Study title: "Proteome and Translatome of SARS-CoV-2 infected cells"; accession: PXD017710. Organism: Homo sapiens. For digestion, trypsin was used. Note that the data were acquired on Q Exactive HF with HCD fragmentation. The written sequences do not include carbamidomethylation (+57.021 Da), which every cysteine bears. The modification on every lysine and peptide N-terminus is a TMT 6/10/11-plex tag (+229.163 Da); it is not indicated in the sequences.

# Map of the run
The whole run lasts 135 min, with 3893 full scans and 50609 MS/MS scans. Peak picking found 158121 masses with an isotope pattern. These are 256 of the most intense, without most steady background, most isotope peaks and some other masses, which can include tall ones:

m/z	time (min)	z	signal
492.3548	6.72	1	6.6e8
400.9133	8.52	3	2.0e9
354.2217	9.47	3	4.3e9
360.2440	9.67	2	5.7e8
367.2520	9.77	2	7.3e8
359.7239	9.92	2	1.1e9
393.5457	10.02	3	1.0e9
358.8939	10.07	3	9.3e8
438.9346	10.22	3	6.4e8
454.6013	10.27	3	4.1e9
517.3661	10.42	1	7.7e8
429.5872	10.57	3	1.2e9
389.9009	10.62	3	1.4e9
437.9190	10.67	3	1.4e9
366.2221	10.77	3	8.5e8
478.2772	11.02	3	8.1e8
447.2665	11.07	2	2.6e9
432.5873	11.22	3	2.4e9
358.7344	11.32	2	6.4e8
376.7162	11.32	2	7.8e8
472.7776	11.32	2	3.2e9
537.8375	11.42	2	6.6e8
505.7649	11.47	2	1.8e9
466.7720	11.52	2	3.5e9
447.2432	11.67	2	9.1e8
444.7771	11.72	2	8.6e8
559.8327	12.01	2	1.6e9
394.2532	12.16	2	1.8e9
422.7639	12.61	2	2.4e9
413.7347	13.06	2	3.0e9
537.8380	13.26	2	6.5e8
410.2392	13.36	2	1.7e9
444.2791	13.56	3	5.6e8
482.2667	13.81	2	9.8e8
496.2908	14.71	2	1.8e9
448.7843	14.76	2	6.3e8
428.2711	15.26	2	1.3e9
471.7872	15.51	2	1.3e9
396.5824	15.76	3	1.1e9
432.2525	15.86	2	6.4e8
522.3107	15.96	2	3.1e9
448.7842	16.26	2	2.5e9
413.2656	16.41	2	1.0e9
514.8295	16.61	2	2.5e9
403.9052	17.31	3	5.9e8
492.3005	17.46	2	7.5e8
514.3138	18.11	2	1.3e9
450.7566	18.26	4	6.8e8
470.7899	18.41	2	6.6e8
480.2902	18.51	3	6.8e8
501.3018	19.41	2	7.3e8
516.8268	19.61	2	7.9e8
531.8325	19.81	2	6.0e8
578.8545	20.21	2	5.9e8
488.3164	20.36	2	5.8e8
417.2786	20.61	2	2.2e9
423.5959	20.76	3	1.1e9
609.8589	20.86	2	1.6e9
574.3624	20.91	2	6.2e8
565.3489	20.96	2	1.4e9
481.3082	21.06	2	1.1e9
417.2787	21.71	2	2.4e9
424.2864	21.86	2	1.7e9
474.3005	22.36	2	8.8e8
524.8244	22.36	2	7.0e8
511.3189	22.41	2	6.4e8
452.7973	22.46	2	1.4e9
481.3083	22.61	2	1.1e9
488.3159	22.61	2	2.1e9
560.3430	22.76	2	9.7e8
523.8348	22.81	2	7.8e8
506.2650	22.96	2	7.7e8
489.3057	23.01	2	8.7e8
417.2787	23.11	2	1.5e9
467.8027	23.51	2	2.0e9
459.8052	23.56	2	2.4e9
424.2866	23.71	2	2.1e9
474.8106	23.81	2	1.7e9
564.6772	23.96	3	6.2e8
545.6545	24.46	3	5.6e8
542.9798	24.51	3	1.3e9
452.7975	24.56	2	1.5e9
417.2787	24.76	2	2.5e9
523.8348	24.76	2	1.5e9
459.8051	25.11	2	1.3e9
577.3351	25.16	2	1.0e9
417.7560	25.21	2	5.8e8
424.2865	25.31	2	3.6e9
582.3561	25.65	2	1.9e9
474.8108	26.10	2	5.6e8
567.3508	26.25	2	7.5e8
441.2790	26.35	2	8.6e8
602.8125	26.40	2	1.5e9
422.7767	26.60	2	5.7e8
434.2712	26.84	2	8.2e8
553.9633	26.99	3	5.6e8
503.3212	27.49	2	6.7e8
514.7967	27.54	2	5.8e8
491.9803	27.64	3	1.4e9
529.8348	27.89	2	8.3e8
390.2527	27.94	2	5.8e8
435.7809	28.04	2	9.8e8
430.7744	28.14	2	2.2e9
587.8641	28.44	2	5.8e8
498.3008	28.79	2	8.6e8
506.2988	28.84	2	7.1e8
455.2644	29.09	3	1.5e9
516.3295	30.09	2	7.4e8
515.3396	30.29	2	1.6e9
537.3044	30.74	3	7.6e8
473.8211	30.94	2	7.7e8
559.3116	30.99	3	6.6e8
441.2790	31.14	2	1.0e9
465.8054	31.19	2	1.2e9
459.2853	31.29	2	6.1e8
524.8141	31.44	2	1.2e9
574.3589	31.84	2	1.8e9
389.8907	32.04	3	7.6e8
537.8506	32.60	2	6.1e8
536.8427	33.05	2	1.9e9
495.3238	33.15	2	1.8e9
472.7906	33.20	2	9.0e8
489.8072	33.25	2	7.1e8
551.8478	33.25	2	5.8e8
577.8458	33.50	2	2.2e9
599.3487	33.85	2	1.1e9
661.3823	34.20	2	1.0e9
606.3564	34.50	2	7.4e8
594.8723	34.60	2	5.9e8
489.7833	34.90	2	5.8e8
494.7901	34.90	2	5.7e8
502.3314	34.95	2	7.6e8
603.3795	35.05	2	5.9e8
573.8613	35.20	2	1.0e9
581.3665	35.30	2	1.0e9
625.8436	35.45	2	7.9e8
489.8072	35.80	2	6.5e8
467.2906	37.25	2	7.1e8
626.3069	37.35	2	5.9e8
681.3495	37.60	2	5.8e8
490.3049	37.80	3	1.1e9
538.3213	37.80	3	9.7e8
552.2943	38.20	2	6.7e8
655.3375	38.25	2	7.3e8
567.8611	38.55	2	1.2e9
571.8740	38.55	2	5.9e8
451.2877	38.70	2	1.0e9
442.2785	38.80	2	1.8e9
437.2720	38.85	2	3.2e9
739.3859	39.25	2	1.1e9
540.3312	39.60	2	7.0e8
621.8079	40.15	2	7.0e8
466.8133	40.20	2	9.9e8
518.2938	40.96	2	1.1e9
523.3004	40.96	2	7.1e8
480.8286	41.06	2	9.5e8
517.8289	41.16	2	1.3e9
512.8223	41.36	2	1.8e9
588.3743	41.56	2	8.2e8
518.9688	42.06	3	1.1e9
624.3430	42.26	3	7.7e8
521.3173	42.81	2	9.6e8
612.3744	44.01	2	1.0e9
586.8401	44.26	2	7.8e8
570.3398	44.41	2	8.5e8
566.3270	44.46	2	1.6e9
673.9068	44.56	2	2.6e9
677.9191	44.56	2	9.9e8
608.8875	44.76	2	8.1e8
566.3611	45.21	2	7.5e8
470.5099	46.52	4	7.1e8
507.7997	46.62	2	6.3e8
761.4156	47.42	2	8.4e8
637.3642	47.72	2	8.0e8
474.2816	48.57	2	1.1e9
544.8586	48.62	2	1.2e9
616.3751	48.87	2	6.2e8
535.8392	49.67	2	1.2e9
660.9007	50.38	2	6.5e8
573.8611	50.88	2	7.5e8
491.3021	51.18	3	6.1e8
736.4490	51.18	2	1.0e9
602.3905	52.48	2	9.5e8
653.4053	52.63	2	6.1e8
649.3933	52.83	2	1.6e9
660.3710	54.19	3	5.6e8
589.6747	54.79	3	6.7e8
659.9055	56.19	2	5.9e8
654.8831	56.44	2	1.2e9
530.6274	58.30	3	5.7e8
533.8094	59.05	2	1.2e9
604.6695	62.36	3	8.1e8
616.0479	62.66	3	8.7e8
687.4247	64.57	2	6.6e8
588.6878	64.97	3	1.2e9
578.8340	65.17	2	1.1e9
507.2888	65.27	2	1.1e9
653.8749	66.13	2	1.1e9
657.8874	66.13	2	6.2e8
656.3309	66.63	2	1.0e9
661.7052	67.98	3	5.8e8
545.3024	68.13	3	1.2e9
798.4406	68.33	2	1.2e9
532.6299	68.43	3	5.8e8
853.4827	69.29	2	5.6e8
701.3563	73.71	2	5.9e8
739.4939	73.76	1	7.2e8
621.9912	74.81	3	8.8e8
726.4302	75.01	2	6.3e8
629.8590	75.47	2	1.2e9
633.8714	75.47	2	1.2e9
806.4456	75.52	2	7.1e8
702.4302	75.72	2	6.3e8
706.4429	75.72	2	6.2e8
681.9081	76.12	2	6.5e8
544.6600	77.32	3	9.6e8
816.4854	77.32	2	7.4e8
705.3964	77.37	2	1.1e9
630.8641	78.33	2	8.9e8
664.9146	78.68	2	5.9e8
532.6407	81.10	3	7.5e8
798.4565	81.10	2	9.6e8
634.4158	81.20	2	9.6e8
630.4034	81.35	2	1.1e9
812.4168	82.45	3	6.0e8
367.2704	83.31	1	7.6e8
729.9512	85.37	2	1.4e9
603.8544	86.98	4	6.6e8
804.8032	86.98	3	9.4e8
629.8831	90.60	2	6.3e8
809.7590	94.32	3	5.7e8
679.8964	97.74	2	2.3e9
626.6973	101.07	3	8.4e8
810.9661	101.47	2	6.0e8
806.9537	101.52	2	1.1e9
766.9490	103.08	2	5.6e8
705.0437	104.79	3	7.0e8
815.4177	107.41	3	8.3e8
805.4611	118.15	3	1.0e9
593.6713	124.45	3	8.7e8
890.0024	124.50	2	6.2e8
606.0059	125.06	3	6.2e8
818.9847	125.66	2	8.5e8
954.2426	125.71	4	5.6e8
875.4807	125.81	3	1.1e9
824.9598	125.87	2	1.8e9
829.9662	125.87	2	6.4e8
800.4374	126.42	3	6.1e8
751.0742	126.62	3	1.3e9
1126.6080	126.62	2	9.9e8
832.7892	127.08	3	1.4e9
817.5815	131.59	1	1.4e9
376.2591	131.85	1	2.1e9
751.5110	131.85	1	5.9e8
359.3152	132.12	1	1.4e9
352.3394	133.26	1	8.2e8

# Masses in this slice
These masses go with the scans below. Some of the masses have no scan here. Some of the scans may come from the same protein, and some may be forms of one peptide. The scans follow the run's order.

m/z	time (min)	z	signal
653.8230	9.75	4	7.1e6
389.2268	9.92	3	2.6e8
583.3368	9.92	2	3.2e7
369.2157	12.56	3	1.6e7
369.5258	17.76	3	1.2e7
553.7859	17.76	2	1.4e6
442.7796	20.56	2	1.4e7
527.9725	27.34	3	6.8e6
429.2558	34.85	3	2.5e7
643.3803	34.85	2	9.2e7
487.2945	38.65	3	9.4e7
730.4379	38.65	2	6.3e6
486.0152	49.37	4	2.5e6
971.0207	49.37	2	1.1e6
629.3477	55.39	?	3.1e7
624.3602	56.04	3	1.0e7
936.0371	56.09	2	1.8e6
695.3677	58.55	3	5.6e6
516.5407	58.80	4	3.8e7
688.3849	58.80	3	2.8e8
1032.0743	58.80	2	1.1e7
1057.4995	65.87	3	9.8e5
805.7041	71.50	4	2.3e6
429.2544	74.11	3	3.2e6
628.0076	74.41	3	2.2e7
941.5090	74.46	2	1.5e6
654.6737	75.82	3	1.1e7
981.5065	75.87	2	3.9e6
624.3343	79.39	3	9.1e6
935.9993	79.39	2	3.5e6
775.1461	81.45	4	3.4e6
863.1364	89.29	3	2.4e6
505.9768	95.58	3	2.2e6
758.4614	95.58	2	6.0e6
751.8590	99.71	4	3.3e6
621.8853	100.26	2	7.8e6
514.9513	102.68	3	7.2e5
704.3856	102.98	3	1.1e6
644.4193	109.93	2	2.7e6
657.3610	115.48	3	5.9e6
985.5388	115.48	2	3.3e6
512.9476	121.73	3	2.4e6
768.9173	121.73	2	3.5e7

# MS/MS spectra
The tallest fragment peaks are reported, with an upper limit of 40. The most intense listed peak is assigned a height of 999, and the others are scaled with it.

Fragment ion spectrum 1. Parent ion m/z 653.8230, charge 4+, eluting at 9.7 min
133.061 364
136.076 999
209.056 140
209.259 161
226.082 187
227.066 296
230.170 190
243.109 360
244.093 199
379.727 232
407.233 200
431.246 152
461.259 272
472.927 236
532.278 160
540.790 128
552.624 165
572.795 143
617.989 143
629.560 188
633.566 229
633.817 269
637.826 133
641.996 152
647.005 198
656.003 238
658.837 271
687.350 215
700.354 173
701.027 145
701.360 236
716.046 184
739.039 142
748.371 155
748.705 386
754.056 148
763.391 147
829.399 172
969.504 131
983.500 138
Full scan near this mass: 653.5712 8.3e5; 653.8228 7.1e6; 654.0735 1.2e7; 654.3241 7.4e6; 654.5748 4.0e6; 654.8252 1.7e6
Marked peaks: no assignments
Leading candidate: no peptide assigned

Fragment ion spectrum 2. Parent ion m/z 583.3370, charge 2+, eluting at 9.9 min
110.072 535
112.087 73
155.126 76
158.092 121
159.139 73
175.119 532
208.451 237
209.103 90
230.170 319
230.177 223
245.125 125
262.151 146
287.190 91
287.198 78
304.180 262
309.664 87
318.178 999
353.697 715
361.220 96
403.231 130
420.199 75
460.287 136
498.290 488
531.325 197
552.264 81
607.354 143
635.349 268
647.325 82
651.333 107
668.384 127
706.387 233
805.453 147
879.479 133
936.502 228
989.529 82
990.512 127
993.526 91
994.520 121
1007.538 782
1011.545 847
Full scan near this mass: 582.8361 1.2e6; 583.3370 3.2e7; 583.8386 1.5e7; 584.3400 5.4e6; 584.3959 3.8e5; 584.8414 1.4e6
Marked peaks: y1 175.119, y2 262.151, y3 361.220, y4 460.287, y5 531.325, y6 668.384, y8 879.479, b1 287.190, b3 498.290, b4 635.349, b4^2 318.178, b5 706.387, b5^2 353.697, b6 805.453, b6^2 403.231, y1-NH3 158.092, y2-NH3 245.125, b4-NH3^2 309.664, a4 607.354, int HA 209.103, int PNHA 420.199, imm H 110.072, imm R-NH3 112.087, whole tag 230.170
Leading candidate: GPNHAVVSR (0.99)
Protein: Serotransferrin (TF, Q29443, Bos taurus), a common contaminant

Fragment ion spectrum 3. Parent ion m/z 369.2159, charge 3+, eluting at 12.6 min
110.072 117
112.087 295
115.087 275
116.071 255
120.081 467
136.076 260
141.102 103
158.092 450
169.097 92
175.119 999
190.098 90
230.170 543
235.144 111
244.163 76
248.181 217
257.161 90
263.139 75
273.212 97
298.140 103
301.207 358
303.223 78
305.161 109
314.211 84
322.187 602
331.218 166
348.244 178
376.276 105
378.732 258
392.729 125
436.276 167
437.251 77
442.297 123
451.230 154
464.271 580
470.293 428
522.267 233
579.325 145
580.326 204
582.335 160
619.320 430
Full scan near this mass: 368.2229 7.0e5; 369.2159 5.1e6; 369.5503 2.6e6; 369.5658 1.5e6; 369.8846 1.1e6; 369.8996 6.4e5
Marked peaks: y1 175.119, y2 322.187, y3 451.230, y4 522.267, y5 619.320, b1 331.218, b2^2 244.163, b5^2 392.729, y1-NH3 158.092, y2-NH3 305.161, b2-NH3 470.293, a1 303.223, int PA-CO 141.102, int PA 169.097, int PAE 298.140, imm R-NH3 112.087, imm F 120.081, whole tag 230.170
Leading candidate: TRPAEFR (0.99)
Protein: Aldehyde dehydrogenase family 3 member B1 (ALDH3B1, P43353)

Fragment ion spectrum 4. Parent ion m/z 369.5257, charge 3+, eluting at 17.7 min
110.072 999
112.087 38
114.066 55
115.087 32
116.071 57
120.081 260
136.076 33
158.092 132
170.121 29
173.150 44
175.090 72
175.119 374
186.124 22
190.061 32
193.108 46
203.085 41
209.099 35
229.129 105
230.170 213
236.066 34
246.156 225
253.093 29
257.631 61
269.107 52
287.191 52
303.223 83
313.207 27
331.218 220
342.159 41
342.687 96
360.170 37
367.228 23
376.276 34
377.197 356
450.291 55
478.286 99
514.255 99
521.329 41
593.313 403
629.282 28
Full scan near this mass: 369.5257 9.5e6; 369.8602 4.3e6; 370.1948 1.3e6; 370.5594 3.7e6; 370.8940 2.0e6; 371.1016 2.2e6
Marked peaks: y1 175.119, y2 246.156, y3 377.197, y4 514.255, y4^2 257.631, y5 629.282, b1 331.218, b2 478.286, b3 593.313, y1-NH3 158.092, y2-NH3 229.129, y3-NH3 360.170, a1 303.223, a2 450.291, int MA-CO 175.090, int MA 203.085, int DH 253.093, int HM 269.107, imm H 110.072, imm R-NH3 112.087, imm F 120.081, whole tag 230.170
Leading candidate: TFDHMAR (0.99)
Protein: NudC domain-containing protein 3 (NUDCD3, Q8IVD9)

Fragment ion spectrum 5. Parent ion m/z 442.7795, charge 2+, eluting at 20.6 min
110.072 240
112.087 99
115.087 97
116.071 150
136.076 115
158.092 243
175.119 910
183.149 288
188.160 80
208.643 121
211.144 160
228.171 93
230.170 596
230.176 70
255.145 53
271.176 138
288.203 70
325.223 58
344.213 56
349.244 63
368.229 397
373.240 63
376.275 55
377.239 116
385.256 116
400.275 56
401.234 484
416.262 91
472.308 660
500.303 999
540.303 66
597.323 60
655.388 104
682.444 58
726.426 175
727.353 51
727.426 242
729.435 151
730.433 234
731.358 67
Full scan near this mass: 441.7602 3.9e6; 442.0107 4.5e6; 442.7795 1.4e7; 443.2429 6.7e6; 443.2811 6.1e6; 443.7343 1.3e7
Marked peaks: y1 175.119, y2 288.203, y3 385.256, y5^2 271.176, b2 344.213, b3 401.234, b4 500.303, y1-NH3 158.092, y3-NH3 368.229, a3 373.240, a4 472.308, int PL-CO 183.149, int PL 211.144, imm R-NH3 112.087, whole tag 230.170
Leading candidate: GGGVPLR (0.99)
Protein: [Pyruvate dehydrogenase (acetyl-transferring)] kinase isozyme 1, mitochondrial (PDK1, Q15118) (or a close relative)

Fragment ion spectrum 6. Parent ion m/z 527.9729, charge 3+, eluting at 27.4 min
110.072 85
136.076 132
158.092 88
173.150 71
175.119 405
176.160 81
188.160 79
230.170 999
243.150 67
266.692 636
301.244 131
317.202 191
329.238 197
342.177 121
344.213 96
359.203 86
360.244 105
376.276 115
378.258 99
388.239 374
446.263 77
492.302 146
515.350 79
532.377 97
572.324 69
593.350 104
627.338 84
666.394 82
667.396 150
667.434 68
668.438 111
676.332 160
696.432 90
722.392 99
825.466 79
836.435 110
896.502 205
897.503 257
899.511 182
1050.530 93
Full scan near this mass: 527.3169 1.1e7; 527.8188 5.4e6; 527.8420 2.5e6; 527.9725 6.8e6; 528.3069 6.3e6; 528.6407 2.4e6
Marked peaks: y1 175.119, y2 532.377, y2^2 266.692, y8^2 627.338, b1 329.238, b2 492.302, b3 593.350, b4 722.392, b5 836.435, b7 1050.530, y1-NH3 158.092, y2-NH3 515.350, a1 301.244, imm Y 136.076, whole tag 230.170
Leading candidate: VYTENVDKR (0.99)
Protein: Extended synaptotagmin-2 (ESYT2, A0FGR8)

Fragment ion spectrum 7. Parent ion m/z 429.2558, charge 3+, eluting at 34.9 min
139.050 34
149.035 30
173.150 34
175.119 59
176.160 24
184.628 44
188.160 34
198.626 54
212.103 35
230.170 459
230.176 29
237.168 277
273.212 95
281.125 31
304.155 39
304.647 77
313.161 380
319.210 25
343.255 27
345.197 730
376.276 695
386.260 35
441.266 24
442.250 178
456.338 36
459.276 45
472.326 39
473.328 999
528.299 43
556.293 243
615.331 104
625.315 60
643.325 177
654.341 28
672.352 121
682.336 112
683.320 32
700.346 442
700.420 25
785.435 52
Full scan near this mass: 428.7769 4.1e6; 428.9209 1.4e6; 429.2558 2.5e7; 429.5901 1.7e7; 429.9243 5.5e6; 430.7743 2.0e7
Marked peaks: y1 376.276, y2 473.328, y2^2 237.168, b1 345.197, b2 442.250, b3 556.293, b4 643.325, b5 700.346, b4-H2O 625.315, b5-H2O 682.336, b5-NH3 683.320, a3 528.299, a4 615.331, a5 672.352, int PN 212.103, whole tag 230.170
Leading candidate: DPNSGLPK (0.99)
Protein: Drebrin-like protein (DBNL, Q9UJU6)

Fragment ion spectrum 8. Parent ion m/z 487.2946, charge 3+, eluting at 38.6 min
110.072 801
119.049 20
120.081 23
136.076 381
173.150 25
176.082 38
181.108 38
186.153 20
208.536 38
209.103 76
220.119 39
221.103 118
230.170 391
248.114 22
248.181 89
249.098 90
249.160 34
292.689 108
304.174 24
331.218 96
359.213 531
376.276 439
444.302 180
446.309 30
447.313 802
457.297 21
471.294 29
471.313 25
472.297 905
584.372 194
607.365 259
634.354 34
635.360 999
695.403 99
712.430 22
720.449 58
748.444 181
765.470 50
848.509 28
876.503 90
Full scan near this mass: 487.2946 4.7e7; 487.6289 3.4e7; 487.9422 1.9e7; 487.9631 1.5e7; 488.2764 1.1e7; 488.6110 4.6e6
Marked peaks: y1 376.276, y2 447.313, y3 584.372, y3^2 292.689, y4 712.430, b1 359.213, b2 472.297, b3 635.360, b4 748.444, b5 876.503, y4-NH3 695.403, a1 331.218, a2 444.302, a3 607.365, a4 720.449, a5 848.509, int HA-CO 181.108, int HA 209.103, imm H 110.072, imm Y 136.076, whole tag 230.170
Leading candidate: ELYIQHAK (0.99)
Protein: Transcription factor A, mitochondrial (TFAM, Q00059)

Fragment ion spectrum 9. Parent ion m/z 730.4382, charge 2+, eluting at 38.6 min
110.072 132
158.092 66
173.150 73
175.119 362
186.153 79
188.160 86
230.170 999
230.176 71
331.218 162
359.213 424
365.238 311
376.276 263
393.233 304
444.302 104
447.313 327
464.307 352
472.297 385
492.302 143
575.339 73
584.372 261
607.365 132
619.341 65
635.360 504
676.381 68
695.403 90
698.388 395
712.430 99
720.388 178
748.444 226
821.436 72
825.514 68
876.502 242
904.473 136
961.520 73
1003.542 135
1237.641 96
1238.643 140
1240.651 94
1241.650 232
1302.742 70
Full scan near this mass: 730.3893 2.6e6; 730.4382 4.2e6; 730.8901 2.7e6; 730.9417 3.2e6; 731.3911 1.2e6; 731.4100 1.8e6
Same neutral mass as scan 8, at another charge and at about the same time. Recurring here: that scan's b2, b3, b4, b5, y1, y2, y3 and y4.
Marked peaks: y1 376.276, y2 447.313, y3 584.372, y4 712.430, y5 825.514, b1 359.213, b2 472.297, b3 635.360, b4 748.444, b5 876.502, y4-NH3 695.403, a1 331.218, a2 444.302, a3 607.365, imm H 110.072, whole tag 230.170
Leading candidate: ELYIQHAK (0.99)
Protein: Transcription factor A, mitochondrial (TFAM, Q00059)

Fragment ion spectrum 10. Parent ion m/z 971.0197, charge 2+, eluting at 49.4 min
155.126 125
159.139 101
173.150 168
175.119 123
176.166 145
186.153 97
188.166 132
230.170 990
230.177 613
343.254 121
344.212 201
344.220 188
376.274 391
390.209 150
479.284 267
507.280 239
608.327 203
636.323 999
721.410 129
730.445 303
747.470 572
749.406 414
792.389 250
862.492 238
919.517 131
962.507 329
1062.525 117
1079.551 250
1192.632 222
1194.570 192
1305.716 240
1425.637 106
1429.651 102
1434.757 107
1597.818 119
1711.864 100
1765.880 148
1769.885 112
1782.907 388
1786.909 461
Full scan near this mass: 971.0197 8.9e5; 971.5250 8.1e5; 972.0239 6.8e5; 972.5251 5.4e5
Marked peaks: y1 376.274, y4 747.470, y6 919.517, y8 1192.632, y9 1305.716, y10 1434.757, y11 1597.818, b1 344.212, b2 507.280, b3 636.323, b4 749.406, b5 862.492, b7 1079.551, b8 1194.570, y4-NH3 730.445, b7-NH3 1062.525, a2 479.284, a3 608.327, a4 721.410, p-NH3^2 962.507, whole tag 230.170
Leading candidate: NYELLCGDNTRK (0.99)
Protein: Serotransferrin (TF, Q29443, Bos taurus), a common contaminant

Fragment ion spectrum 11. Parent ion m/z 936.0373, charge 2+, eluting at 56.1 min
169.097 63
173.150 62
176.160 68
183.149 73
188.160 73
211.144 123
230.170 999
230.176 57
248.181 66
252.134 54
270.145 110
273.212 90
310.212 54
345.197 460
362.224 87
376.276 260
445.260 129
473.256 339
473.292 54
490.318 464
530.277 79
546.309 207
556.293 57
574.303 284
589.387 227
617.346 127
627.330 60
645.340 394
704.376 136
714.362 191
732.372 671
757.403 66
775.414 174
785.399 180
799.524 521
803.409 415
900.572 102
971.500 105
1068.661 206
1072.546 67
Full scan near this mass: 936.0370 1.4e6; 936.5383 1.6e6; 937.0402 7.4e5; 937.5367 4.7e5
Marked peaks: y1 376.276, y2 490.318, y3 589.387, y5 799.524, y6 900.572, y8 1068.661, b1 345.197, b2 473.256, b3 574.303, b4 645.340, b5 732.372, b6 803.409, b8 971.500, b9 1072.546, y2-NH3 473.292, b3-H2O 556.293, b4-H2O 627.330, b5-H2O 714.362, b6-H2O 785.399, a2 445.260, a3 546.309, a4 617.346, a5 704.376, a6 775.414, int AP 169.097, int PL-CO 183.149, int PL 211.144, int PAT-H2O 252.134, int PAT 270.145, int PLV 310.212, whole tag 230.170
Leading candidate: DQTASAPATPLVNK (0.99)
Protein: Cordon-bleu protein-like 1 (COBLL1, Q53SF7)

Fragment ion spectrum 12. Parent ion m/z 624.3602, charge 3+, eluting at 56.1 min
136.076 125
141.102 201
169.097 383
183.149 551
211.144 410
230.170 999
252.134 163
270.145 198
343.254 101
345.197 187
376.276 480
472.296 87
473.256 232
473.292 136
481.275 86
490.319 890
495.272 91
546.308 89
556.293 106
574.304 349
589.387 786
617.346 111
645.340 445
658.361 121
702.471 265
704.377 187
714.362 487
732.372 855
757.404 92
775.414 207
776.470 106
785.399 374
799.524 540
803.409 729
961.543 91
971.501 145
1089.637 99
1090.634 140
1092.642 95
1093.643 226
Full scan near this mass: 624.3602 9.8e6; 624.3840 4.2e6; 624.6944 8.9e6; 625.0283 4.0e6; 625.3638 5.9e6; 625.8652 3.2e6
Same neutral mass as scan 11, at another charge and at about the same time. Shared peaks include that scan's b4, b5, b6, b8, y1, y2, y3 and y5.
Marked peaks: y1 376.276, y2 490.319, y3 589.387, y4 702.471, y5 799.524, b1 345.197, b2 473.256, b3 574.304, b4 645.340, b5 732.372, b6 803.409, b8 971.501, y2-NH3 473.292, b3-H2O 556.293, b5-H2O 714.362, b6-H2O 785.399, a3 546.308, a4 617.346, a5 704.377, a6 775.414, int AP-CO 141.102, int AP 169.097, int PL-CO 183.149, int PL 211.144, int PAT-H2O 252.134, int PAT 270.145, whole tag 230.170
Leading candidate: DQTASAPATPLVNK (0.99)
Protein: Cordon-bleu protein-like 1 (COBLL1, Q53SF7)

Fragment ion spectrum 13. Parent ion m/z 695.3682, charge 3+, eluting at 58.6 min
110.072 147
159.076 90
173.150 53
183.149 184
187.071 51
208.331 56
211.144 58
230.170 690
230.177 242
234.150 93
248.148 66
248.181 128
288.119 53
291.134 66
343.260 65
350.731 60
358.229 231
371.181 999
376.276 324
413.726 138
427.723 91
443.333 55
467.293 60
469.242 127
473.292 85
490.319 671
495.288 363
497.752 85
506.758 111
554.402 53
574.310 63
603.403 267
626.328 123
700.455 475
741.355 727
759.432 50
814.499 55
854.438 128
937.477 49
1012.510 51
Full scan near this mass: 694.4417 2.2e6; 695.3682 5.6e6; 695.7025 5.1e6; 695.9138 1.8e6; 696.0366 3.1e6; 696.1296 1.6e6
Marked peaks: y1 376.276, y2 490.319, y3 603.403, y4 700.455, y4^2 350.731, y5 814.499, b1 358.229, b2 495.288, b2^2 248.148, b3 626.328, b4 741.355, b4^2 371.181, b5 854.438, b5^2 427.723, b7 1012.510, b7^2 506.758, y2-NH3 473.292, b6-H2O 937.477, b6-H2O^2 469.242, b7-H2O^2 497.752, a2 467.293, int TG 159.076, int PL-CO 183.149, int GE 187.071, int PL 211.144, int TGE 288.119, imm H 110.072, whole tag 230.170
Leading candidate: QHMDITGEENPLNK (0.99)
Protein: Aminopeptidase B (RNPEP, Q9H4A4)

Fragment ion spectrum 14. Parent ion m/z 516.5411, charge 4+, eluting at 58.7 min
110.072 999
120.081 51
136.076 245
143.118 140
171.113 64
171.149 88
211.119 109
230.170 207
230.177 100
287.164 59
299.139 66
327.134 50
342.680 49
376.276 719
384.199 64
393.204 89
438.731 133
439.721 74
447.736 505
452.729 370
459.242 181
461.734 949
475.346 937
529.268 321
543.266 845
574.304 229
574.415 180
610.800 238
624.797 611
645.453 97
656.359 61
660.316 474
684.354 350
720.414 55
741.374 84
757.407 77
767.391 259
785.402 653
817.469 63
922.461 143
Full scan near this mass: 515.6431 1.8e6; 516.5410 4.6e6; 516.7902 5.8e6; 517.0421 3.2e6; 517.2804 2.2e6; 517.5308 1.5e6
Marked peaks: y1 376.276, y2 475.346, y3 574.415, y4 645.453, b2 459.242, b4 684.354, b5 785.402, b6 922.461, b6^2 461.734, b7^2 543.266, b8^2 624.797, b9^2 660.316, b5-H2O 767.391, b6-H2O^2 452.729, a4 656.359, a5 757.407, int AV-CO 143.118, int AV 171.113, int YY-CO 299.139, int YY 327.134, imm H 110.072, imm Y 136.076, whole tag 230.170
Leading candidate: DNPQTHYYAVAVVK (0.99)
Protein: Serotransferrin (TF, Q29443, Bos taurus), a common contaminant

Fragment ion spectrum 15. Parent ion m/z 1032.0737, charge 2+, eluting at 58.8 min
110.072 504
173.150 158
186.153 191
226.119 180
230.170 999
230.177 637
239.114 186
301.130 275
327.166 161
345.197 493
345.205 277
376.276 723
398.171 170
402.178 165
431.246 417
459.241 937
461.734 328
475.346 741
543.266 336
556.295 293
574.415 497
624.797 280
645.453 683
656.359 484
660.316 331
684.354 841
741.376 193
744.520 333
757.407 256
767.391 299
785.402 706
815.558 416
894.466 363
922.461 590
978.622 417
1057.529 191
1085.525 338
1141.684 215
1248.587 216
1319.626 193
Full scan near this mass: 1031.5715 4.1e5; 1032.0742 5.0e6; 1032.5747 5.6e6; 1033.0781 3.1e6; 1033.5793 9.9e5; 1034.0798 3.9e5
Same neutral mass as scan 14, at another charge and at about the same time. Shared peaks include scan 14's b6, b7^2, b8^2, b9^2, y1, y2, y3 and y4.
Marked peaks: y1 376.276, y2 475.346, y3 574.415, y4 645.453, y5 744.520, y6 815.558, y7 978.622, y8 1141.684, b1 345.197, b2 459.241, b3 556.295, b4 684.354, b5 785.402, b6 922.461, b7 1085.525, b7^2 543.266, b8 1248.587, b8^2 624.797, b9 1319.626, b9^2 660.316, b5-H2O 767.391, a2 431.246, a4 656.359, a5 757.407, a6 894.466, a7 1057.529, int PQ 226.119, int TH 239.114, int HY 301.130, int PQT 327.166, int YYA 398.171, int THY 402.178, imm H 110.072, whole tag 230.170
Leading candidate: DNPQTHYYAVAVVK (0.99)
Protein: Serotransferrin (TF, Q29443, Bos taurus), a common contaminant

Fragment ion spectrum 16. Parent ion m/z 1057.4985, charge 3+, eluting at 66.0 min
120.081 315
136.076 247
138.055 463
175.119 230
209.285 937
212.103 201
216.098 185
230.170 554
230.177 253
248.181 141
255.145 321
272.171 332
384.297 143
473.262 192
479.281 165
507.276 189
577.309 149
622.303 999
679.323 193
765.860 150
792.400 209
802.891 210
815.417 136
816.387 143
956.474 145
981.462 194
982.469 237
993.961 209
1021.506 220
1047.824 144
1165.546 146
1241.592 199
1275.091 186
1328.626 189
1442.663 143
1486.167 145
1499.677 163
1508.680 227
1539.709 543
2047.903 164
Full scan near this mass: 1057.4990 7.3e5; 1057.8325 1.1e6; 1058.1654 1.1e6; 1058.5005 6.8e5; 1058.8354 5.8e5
Marked peaks: y1 175.119, y2 272.171, y5 577.309, y7 792.400, y9 1021.506, y11 1241.592, y12 1328.626, y13 1442.663, y14 1539.709, y23^2 1275.091, b3 507.276, b4 622.303, b5 679.323, b12^2 765.860, b13^2 816.387, b17^2 993.961, y2-NH3 255.145, b7-NH3 981.462, b9-NH3 1165.546, a3 479.281, int PN 212.103, int NT 216.098, imm F 120.081, imm Y 136.076, whole tag 230.170, b7-NH3 iso1 982.469
Leading candidate: GGYDGYRPSFSNTPNSGYTQSQFSAPR (0.99)
Protein: Caprin-1 (CAPRIN1, Q14444)

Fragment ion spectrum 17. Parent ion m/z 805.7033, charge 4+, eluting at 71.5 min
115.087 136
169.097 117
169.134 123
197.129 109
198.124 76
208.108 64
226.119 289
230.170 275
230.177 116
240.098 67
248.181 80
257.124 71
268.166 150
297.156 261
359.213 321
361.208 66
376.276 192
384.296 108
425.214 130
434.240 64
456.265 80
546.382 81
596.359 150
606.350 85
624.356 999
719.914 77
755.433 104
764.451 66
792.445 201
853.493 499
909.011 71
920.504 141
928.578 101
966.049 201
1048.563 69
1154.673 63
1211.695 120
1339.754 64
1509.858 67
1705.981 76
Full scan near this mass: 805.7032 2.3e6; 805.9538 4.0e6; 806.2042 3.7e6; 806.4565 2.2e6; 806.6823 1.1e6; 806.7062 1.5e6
Marked peaks: y1 376.276, y6 928.578, y8 1154.673, y9 1211.695, y9^2 606.350, y10 1339.754, y11^2 719.914, y12 1509.858, y12^2 755.433, y14 1705.981, y14^2 853.493, y16^2 966.049, b1 359.213, b2 456.265, b4 624.356, b6 792.445, b7 920.504, b8 1048.563, y15-NH3^2 909.011, a4 596.359, a6 764.451, int PA 169.097, int PV-CO 169.134, int PV 197.129, int QP-CO 198.124, int QP 226.119, int QQ 257.124, int PVA 268.166, int PAQ 297.156, int PAQQ 425.214, int PPAPA 434.240, whole tag 230.170
Leading candidate: EPPAPAQQLQPQPVAVQGPEPARVEK (0.99)
Protein: Putative divalent cation/proton antiporter TMEM165 (TMEM165, Q9HC07)

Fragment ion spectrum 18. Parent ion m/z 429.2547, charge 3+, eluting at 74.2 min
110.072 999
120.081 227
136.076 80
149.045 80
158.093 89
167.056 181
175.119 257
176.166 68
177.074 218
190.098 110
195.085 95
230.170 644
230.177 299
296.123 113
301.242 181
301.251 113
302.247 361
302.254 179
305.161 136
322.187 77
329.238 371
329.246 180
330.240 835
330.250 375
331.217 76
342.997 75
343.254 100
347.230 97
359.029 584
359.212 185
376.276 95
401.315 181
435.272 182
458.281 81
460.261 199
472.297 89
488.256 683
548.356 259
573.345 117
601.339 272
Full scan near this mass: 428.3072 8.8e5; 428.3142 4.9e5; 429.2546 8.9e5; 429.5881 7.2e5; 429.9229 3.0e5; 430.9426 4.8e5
Marked peaks: y1 175.119, y2 322.187, y3 435.272, y4 548.356, b1 359.212, b2 488.256, b3 601.339, y1-NH3 158.093, y2-NH3 305.161, a1 331.217, a2 460.261, a3 573.345, imm H 110.072, imm F 120.081, whole tag 230.170
Leading candidate: EELHLIFR (0.99)
Protein: Cyclin-dependent kinase 18 (CDK18, Q07002)

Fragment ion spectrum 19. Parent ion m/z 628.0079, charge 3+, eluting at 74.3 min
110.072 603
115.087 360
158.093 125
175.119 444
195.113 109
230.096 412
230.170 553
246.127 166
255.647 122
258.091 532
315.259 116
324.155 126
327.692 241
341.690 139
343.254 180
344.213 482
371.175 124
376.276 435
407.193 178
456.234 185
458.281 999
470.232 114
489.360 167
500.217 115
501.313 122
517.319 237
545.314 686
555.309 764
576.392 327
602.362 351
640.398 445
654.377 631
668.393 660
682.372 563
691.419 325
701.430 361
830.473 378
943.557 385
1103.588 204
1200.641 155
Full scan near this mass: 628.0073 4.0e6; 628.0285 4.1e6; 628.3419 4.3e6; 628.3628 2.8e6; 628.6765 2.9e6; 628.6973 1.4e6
Marked peaks: y1 175.119, y5 501.313, y6 602.362, y7 701.430, y8 830.473, y9 943.557, y10 1103.588, y11 1200.641, b1 343.254, b2 458.281, b3 545.314, b4 682.372, b4^2 341.690, b6^2 470.232, y1-NH3 158.093, a1 315.259, a3 517.319, a4 654.377, int PC-CO 230.096, int PC 258.091, int PCL 371.175, int PCLE 500.217, imm H 110.072, whole tag 230.170
Leading candidate: LDSHPCLEVTAAALR (0.99)
Protein: Aminopeptidase B (RNPEP, Q9H4A4)
Likely interfering peptide: NPNLPPETVDSLK [z=3] - y1 376.276, y2 489.360, b3 555.309, y3 576.392, b4 668.393, y4 691.419

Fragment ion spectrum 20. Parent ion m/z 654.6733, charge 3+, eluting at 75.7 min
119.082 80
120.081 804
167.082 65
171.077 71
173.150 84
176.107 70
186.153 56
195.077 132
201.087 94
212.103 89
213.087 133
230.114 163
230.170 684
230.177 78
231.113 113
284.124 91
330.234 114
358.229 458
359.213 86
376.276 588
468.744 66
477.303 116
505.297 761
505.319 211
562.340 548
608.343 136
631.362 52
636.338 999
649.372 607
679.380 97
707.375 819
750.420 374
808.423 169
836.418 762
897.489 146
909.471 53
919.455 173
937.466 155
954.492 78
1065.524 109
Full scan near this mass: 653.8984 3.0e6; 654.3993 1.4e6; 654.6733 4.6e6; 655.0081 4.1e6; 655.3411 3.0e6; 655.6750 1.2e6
Marked peaks: y1 376.276, y2 505.319, y3 562.340, y4 649.372, y5 750.420, y6 897.489, b1 358.229, b2 505.297, b3 636.338, b4 707.375, b5 836.418, b6 937.466, b7 1065.524, y4-H2O 631.362, b6-H2O 919.455, a1 330.234, a2 477.303, a3 608.343, a4 679.380, a5 808.423, a6 909.471, int AE 201.087, int TQ-H2O 212.103, int TQ 230.114, imm F 120.081, whole tag 230.170
Leading candidate: QFMAETQFTSGEK (0.99)
Protein: Caprin-1 (CAPRIN1, Q14444)

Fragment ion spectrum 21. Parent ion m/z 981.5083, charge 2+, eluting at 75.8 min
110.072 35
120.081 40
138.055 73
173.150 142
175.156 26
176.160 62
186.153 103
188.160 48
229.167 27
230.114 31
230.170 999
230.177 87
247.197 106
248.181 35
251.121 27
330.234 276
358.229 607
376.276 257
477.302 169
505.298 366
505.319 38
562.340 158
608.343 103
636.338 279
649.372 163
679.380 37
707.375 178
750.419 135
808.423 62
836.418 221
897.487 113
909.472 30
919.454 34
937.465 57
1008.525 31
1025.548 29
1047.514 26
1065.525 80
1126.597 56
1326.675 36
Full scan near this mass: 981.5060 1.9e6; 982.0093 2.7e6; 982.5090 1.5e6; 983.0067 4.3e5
The same neutral mass as scan 20, at another charge and at about the same time. Shared peaks include that scan's b6, b7, y1, y2, y3, y4, y5 and y6.
Marked peaks: y1 376.276, y2 505.319, y3 562.340, y4 649.372, y5 750.419, y6 897.487, y7 1025.548, y8 1126.597, y10 1326.675, b1 358.229, b2 505.298, b3 636.338, b4 707.375, b5 836.418, b6 937.465, b7 1065.525, y7-NH3 1008.525, b6-H2O 919.454, b7-H2O 1047.514, a1 330.234, a2 477.302, a3 608.343, a4 679.380, a5 808.423, a6 909.472, int TQ 230.114, imm F 120.081, whole tag 230.170
Leading candidate: QFMAETQFTSGEK (0.99)
Protein: Caprin-1 (CAPRIN1, Q14444)

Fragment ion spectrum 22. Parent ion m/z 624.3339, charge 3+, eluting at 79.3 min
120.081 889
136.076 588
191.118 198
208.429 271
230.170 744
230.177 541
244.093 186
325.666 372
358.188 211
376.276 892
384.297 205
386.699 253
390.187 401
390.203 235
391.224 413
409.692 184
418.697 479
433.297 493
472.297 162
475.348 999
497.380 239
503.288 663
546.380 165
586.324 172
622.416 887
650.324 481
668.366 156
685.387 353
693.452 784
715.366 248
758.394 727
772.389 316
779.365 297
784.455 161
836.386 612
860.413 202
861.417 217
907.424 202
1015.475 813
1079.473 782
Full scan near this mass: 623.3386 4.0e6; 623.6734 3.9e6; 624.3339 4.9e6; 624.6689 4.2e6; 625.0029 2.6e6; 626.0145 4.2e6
Marked peaks: y1 376.276, y2 475.348, y3 622.416, y4 693.452, b1 390.203, b2 503.288, b3 650.324, b4 779.365, b5 836.386, b6 907.424, b8 1079.473, b3-CH4SO 586.324, b4-CH4SO 715.366, b5-CH4SO 772.389, b8-CH4SO 1015.475, int AGD 244.093, imm F 120.081, whole tag 230.170
Leading candidate: CLM[Oxidation]EGAGDVAFVK (0.99)
Protein: Serotransferrin (TF, Q29443, Bos taurus), a common contaminant

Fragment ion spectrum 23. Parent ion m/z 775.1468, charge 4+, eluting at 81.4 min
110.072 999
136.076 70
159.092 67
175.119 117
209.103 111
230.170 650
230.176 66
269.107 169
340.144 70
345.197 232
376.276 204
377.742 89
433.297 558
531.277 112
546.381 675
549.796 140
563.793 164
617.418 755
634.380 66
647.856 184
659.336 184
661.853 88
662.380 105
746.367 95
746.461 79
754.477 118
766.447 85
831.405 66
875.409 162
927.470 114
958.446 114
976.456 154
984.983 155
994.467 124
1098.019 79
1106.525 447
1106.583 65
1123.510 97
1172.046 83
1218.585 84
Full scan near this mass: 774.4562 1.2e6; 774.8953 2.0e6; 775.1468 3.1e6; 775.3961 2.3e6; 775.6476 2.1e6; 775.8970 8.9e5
Marked peaks: y1 376.276, y2 433.297, y3 546.381, y4 617.418, y5 754.477, y5^2 377.742, b1 345.197, b2 531.277, b3 659.336, b4 746.367, b5 875.409, b6 976.456, b8 1218.585, b11^2 927.470, b12^2 984.983, b14^2 1106.525, b15^2 1172.046, b6-H2O 958.446, b14-NH3^2 1098.019, int HA 209.103, int MH 269.107, int MHA 340.144, imm H 110.072, imm Y 136.076, imm W 159.092, whole tag 230.170
Leading candidate: DWQSETIEYKDDQDMHALGK as its M+1 isotope (0.99)
Protein: Cordon-bleu protein-like 1 (COBLL1, Q53SF7)

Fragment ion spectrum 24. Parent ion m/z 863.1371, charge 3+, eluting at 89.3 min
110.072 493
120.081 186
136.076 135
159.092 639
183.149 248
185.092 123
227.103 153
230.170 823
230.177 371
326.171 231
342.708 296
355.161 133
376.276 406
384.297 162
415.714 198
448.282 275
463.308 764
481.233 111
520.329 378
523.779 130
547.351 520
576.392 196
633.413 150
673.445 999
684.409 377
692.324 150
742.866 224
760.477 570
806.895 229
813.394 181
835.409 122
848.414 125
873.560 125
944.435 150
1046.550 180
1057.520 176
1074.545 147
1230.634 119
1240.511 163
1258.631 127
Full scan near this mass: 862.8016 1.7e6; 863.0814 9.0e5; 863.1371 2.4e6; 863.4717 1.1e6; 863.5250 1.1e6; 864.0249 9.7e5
Marked peaks: y1 376.276, y2 463.308, y3 576.392, y4 673.445, y5 760.477, y6 873.560, b5^2 415.714, b6^2 481.233, b7 1074.545, b9 1258.631, b11^2 742.866, b12^2 806.895, b5-NH3 813.394, b6-NH3 944.435, b7-NH3 1057.520, b13-H2O^2 848.414, a7 1046.550, a9 1230.634, int PS 185.092, int PE 227.103, int PEQ 355.161, whole tag 230.170
Leading candidate: EAERDMLPSPEQTLSPLSK as its M+1 isotope (0.99)
Protein: Cordon-bleu protein-like 1 (COBLL1, Q53SF7)

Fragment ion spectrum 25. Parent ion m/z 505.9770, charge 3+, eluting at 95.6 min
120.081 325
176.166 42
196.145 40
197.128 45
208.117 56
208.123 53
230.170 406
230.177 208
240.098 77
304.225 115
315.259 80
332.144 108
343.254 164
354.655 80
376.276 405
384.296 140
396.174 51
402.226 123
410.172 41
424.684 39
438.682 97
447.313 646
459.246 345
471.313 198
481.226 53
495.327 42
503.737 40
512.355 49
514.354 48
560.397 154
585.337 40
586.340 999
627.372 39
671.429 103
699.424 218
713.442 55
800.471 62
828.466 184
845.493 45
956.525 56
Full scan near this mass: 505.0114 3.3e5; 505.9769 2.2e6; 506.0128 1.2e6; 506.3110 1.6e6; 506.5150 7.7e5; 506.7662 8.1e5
Marked peaks: y1 376.276, y2 447.313, y3 560.397, b1 343.254, b2 471.313, b3 586.340, b4 699.424, b5 828.466, b6 956.525, y4-NH3 671.429, y5-NH3 800.471, a1 315.259, whole tag 230.170
Leading candidate: IQDLEQLAK (0.99)
Protein: Vesicle transport protein SEC20 (BNIP1, Q12981)

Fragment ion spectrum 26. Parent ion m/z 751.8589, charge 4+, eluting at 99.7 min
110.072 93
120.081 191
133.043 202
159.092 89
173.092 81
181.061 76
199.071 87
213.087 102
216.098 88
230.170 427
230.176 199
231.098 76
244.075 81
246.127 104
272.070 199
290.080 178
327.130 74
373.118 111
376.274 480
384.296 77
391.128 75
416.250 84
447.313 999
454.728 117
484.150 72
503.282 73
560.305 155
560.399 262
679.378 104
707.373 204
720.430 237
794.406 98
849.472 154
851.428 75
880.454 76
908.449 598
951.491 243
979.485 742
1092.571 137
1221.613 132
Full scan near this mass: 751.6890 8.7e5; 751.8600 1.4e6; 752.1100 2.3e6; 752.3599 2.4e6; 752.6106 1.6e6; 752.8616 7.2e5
Marked peaks: y1 376.274, y2 447.313, y3 560.399, y4 720.430, y5 849.472, b1 416.250, b2 503.282, b3 560.305, b4 707.373, b5 794.406, b6 851.428, b7 908.449, b8 979.485, b9 1092.571, b10 1221.613, a4 679.378, a7 880.454, a8 951.491, int TA 173.092, int ET-H2O 213.087, int NT 216.098, int ET 231.098, int EC-H2O 272.070, int EC 290.080, int CET-H2O 373.118, int CET 391.128, imm F 120.081, imm C(cam) 133.043, imm W 159.092, whole tag 230.170
Leading candidate: WSGFSGGAIECETAENTEECIAK (0.99)
Protein: Serotransferrin (TF, Q29443, Bos taurus), a common contaminant

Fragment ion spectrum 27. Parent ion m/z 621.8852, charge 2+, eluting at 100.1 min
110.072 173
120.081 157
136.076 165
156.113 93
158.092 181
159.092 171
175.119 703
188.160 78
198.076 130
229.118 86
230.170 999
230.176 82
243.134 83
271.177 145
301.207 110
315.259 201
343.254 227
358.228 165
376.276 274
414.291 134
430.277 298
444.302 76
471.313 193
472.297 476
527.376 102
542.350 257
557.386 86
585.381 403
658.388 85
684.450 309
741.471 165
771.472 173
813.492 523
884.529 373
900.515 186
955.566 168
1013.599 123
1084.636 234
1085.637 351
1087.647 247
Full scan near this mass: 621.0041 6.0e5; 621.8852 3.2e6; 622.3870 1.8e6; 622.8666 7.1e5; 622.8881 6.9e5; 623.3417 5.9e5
Marked peaks: y1 175.119, y4 430.277, y6 658.388, y7 771.472, y8 900.515, b1 343.254, b2 472.297, b3 585.381, b4 684.450, b5 813.492, b6 884.529, b7 955.566, y1-NH3 158.092, y2-NH3 271.177, a1 315.259, a2 444.302, a3 557.386, int VE 229.118, int EI 243.134, whole tag 230.170
Leading candidate: LEIVEAAIR (0.99)
Protein: Transmembrane protein 45B (TMEM45B, Q96B21)

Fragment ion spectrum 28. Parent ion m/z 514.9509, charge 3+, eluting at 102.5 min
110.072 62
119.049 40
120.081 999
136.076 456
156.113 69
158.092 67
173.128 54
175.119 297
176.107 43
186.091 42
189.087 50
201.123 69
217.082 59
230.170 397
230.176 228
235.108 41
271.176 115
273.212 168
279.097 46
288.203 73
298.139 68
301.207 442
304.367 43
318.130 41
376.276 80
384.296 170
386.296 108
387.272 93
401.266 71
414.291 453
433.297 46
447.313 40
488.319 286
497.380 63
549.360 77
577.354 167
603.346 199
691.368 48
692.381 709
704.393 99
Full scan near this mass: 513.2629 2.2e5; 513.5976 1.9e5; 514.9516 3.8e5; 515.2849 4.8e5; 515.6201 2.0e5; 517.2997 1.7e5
Marked peaks: y1 175.119, y2 288.203, y3 387.272, y4 488.319, y5 603.346, y6 704.393, b1 301.207, b2 414.291, b3 577.354, b4 692.381, y1-NH3 158.092, y2-NH3 271.176, a1 273.212, a2 386.296, a3 549.360, int TV-CO 173.128, int TD-CO 189.087, int TV 201.123, int TD 217.082, int YD 279.097, int TDT 318.130, imm F 120.081, imm Y 136.076, whole tag 230.170
Leading candidate: AIYDFTDTVIR (0.99)
Protein: [Pyruvate dehydrogenase (acetyl-transferring)] kinase isozyme 1, mitochondrial (PDK1, Q15118)

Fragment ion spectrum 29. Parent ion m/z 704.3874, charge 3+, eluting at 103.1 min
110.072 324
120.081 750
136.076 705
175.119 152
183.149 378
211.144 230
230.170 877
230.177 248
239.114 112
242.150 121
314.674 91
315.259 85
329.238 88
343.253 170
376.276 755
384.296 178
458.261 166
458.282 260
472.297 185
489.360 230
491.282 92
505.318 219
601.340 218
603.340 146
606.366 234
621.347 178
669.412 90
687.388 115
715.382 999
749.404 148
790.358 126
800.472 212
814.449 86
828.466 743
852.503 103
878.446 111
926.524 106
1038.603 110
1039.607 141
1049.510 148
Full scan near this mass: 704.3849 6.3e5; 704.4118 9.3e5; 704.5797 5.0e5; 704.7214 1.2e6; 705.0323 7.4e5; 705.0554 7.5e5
Marked peaks: y1 376.276, y2 489.360, y5 852.503, b1 329.238, b2 458.282, b3 621.347, b4 749.404, b5 878.446, b7 1049.510, b3-H2O 603.340, imm F 120.081, imm Y 136.076, whole tag 230.170
Leading candidate: VEYQENGPLFSELK (0.99)
Protein: Serine/threonine-protein kinase VRK2 (VRK2, Q86Y07)
Likely interfering peptide: LEENLPILQQPTEK [z=3] - b2 472.297, y2 505.318, b3 601.340, y3 606.366, b4 715.382, b5 828.466, b7 1038.603

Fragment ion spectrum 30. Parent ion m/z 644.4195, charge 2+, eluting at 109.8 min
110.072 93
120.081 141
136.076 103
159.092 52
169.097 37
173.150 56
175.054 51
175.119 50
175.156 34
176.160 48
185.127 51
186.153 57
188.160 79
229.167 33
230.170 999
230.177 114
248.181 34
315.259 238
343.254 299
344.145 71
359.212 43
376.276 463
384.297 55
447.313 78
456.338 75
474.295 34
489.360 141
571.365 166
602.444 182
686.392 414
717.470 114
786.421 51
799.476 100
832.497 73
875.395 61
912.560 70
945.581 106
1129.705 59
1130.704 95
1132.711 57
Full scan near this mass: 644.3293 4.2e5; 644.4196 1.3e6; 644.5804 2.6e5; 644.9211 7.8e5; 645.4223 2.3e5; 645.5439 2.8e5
Marked peaks: y1 376.276, y2 489.360, y3 602.444, y4 717.470, y5 832.497, y6 945.581, b1 343.254, b2 456.338, b3 571.365, b4 686.392, b5 799.476, b6 912.560, a1 315.259, int IDD 344.145, whole tag 230.170
Leading candidate: IIDDLLK (0.99)
Protein: Cytosolic beta-glucosidase (GBA3, Q9H227)

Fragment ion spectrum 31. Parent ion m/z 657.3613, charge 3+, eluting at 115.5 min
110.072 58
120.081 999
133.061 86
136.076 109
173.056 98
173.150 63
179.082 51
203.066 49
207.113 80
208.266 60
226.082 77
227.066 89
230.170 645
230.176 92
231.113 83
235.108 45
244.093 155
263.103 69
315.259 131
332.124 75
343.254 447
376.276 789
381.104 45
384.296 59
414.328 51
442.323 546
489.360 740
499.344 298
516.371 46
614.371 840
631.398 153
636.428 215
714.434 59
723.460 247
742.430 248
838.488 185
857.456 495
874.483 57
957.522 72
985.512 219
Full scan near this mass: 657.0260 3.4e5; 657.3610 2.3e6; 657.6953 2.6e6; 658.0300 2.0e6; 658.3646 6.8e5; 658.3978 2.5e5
Marked peaks: y1 376.276, y2 489.360, y3 636.428, y4 723.460, y5 838.488, b1 343.254, b2 442.323, b3 499.344, b4 614.371, b5 742.430, b6 857.456, b7 985.512, a1 315.259, a2 414.328, a5 714.434, a7 957.522, int GD 173.056, int DS 203.066, int SF-CO 207.113, int SF 235.108, int DQ 244.093, int FD 263.103, imm F 120.081, whole tag 230.170
Leading candidate: LVGDQDQFDSFLK (0.99)
Protein: Aminopeptidase B (RNPEP, Q9H4A4)

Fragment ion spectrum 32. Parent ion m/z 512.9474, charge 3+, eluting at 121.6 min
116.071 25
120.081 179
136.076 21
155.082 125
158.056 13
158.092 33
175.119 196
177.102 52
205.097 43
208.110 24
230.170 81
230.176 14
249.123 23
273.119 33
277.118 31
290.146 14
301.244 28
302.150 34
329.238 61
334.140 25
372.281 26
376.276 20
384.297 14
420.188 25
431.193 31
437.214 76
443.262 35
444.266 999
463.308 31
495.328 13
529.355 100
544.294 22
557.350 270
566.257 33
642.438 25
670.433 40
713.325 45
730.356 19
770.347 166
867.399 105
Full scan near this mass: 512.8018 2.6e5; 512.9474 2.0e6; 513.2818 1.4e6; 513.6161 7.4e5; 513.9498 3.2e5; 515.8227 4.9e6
Marked peaks: y1 175.119, y2 290.146, y3 437.214, y4 566.257, y5 713.325, y6 770.347, y7 867.399, b1 329.238, b2 444.266, b3 557.350, b4 670.433, y1-NH3 158.092, y2-NH3 273.119, y3-NH3 420.188, a1 301.244, a3 529.355, a4 642.438, int PG 155.082, int GF-CO 177.102, int GF 205.097, int FE-CO 249.123, int FE 277.118, int PGF 302.150, int GFE 334.140, int PGFE 431.193, imm F 120.081, whole tag 230.170
Leading candidate: VDIIPGFEFDR (0.99)
Protein: Aminopeptidase B (RNPEP, Q9H4A4)

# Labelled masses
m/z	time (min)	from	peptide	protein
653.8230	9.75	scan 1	unknown	-
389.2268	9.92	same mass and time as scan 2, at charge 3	GPNHAVVSR	TF of Bos taurus, a contaminant
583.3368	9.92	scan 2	GPNHAVVSR	TF of Bos taurus, a contaminant
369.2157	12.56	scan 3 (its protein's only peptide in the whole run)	TRPAEFR	ALDH3B1 (rests on one peptide)
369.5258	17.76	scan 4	TFDHMAR	NUDCD3
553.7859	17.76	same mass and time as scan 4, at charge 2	TFDHMAR	NUDCD3
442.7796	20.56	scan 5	GGGVPLR	PDK1 (or a close relative)
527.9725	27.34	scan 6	VYTENVDKR	ESYT2
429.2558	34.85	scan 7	DPNSGLPK	DBNL
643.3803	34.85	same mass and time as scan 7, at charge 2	DPNSGLPK	DBNL
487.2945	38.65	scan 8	ELYIQHAK	TFAM
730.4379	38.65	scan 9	ELYIQHAK	TFAM
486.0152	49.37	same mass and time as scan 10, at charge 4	NYELLCGDNTRK	TF of Bos taurus, a contaminant
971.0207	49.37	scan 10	NYELLCGDNTRK	TF of Bos taurus, a contaminant
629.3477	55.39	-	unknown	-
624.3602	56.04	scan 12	DQTASAPATPLVNK	COBLL1
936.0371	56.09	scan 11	DQTASAPATPLVNK	COBLL1
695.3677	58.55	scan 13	QHMDITGEENPLNK	RNPEP
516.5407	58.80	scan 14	DNPQTHYYAVAVVK	TF of Bos taurus, a contaminant
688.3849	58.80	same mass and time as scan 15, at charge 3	DNPQTHYYAVAVVK	TF of Bos taurus, a contaminant
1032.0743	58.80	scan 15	DNPQTHYYAVAVVK	TF of Bos taurus, a contaminant
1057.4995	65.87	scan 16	GGYDGYRPSFSNTPNSGYTQSQFSAPR	CAPRIN1
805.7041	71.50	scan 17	EPPAPAQQLQPQPVAVQGPEPARVEK	TMEM165
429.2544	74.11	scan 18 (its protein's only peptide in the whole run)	EELHLIFR	CDK18 (rests on one peptide)
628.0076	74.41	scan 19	LDSHPCLEVTAAALR	RNPEP
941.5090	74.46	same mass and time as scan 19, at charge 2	LDSHPCLEVTAAALR	RNPEP
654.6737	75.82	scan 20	QFMAETQFTSGEK	CAPRIN1
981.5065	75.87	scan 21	QFMAETQFTSGEK	CAPRIN1
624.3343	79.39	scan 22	CLM[Oxidation]EGAGDVAFVK	TF of Bos taurus, a contaminant
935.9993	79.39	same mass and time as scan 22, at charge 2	CLM[Oxidation]EGAGDVAFVK	TF of Bos taurus, a contaminant
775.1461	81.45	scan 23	DWQSETIEYKDDQDMHALGK as its M+1 isotope	COBLL1
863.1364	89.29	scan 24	EAERDMLPSPEQTLSPLSK as its M+1 isotope	COBLL1
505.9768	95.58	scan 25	IQDLEQLAK	BNIP1
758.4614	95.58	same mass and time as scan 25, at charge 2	IQDLEQLAK	BNIP1
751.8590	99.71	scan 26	WSGFSGGAIECETAENTEECIAK	TF of Bos taurus, a contaminant
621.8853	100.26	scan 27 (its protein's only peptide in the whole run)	LEIVEAAIR	TMEM45B (rests on one peptide)
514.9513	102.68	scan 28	AIYDFTDTVIR	PDK1
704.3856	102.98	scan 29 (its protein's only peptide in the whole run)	VEYQENGPLFSELK	VRK2 (rests on one peptide)
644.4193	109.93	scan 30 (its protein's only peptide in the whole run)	IIDDLLK	GBA3 (rests on one peptide)
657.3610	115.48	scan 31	LVGDQDQFDSFLK	RNPEP
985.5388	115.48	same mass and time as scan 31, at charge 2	LVGDQDQFDSFLK	RNPEP
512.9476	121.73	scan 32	VDIIPGFEFDR	RNPEP
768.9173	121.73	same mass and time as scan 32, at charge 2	VDIIPGFEFDR	RNPEP

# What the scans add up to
- Scans 2, 10, 14, 15, 22 and 26: 5 peptides of Serotransferrin (TF, Q29443, Bos taurus), a common contaminant. These scans cover residues 107-120, 217-229, 245-256, 380-402 and 608-616 of its 704 residues.
- Scans 5 and 28: 2 peptides of [Pyruvate dehydrogenase (acetyl-transferring)] kinase isozyme 1, mitochondrial (PDK1, Q15118). These scans cover residues 134-144 and 320-326 of its 436 residues. 1 of the peptides could also come from a close relative.
- Scans 11, 12, 23 and 24: 3 peptides of Cordon-bleu protein-like 1 (COBLL1, Q53SF7). These scans cover residues 252-265, 747-766 and 903-921 of its 1128 residues.
- Scans 13, 19, 31 and 32: 4 peptides of Aminopeptidase B (RNPEP, Q9H4A4). These scans cover residues 80-94, 381-394, 427-439 and 471-481 of its 650 residues.
- Scans 16, 20 and 21: 2 peptides of Caprin-1 (CAPRIN1, Q14444). These scans cover residues 298-310 and 634-660 of its 709 residues.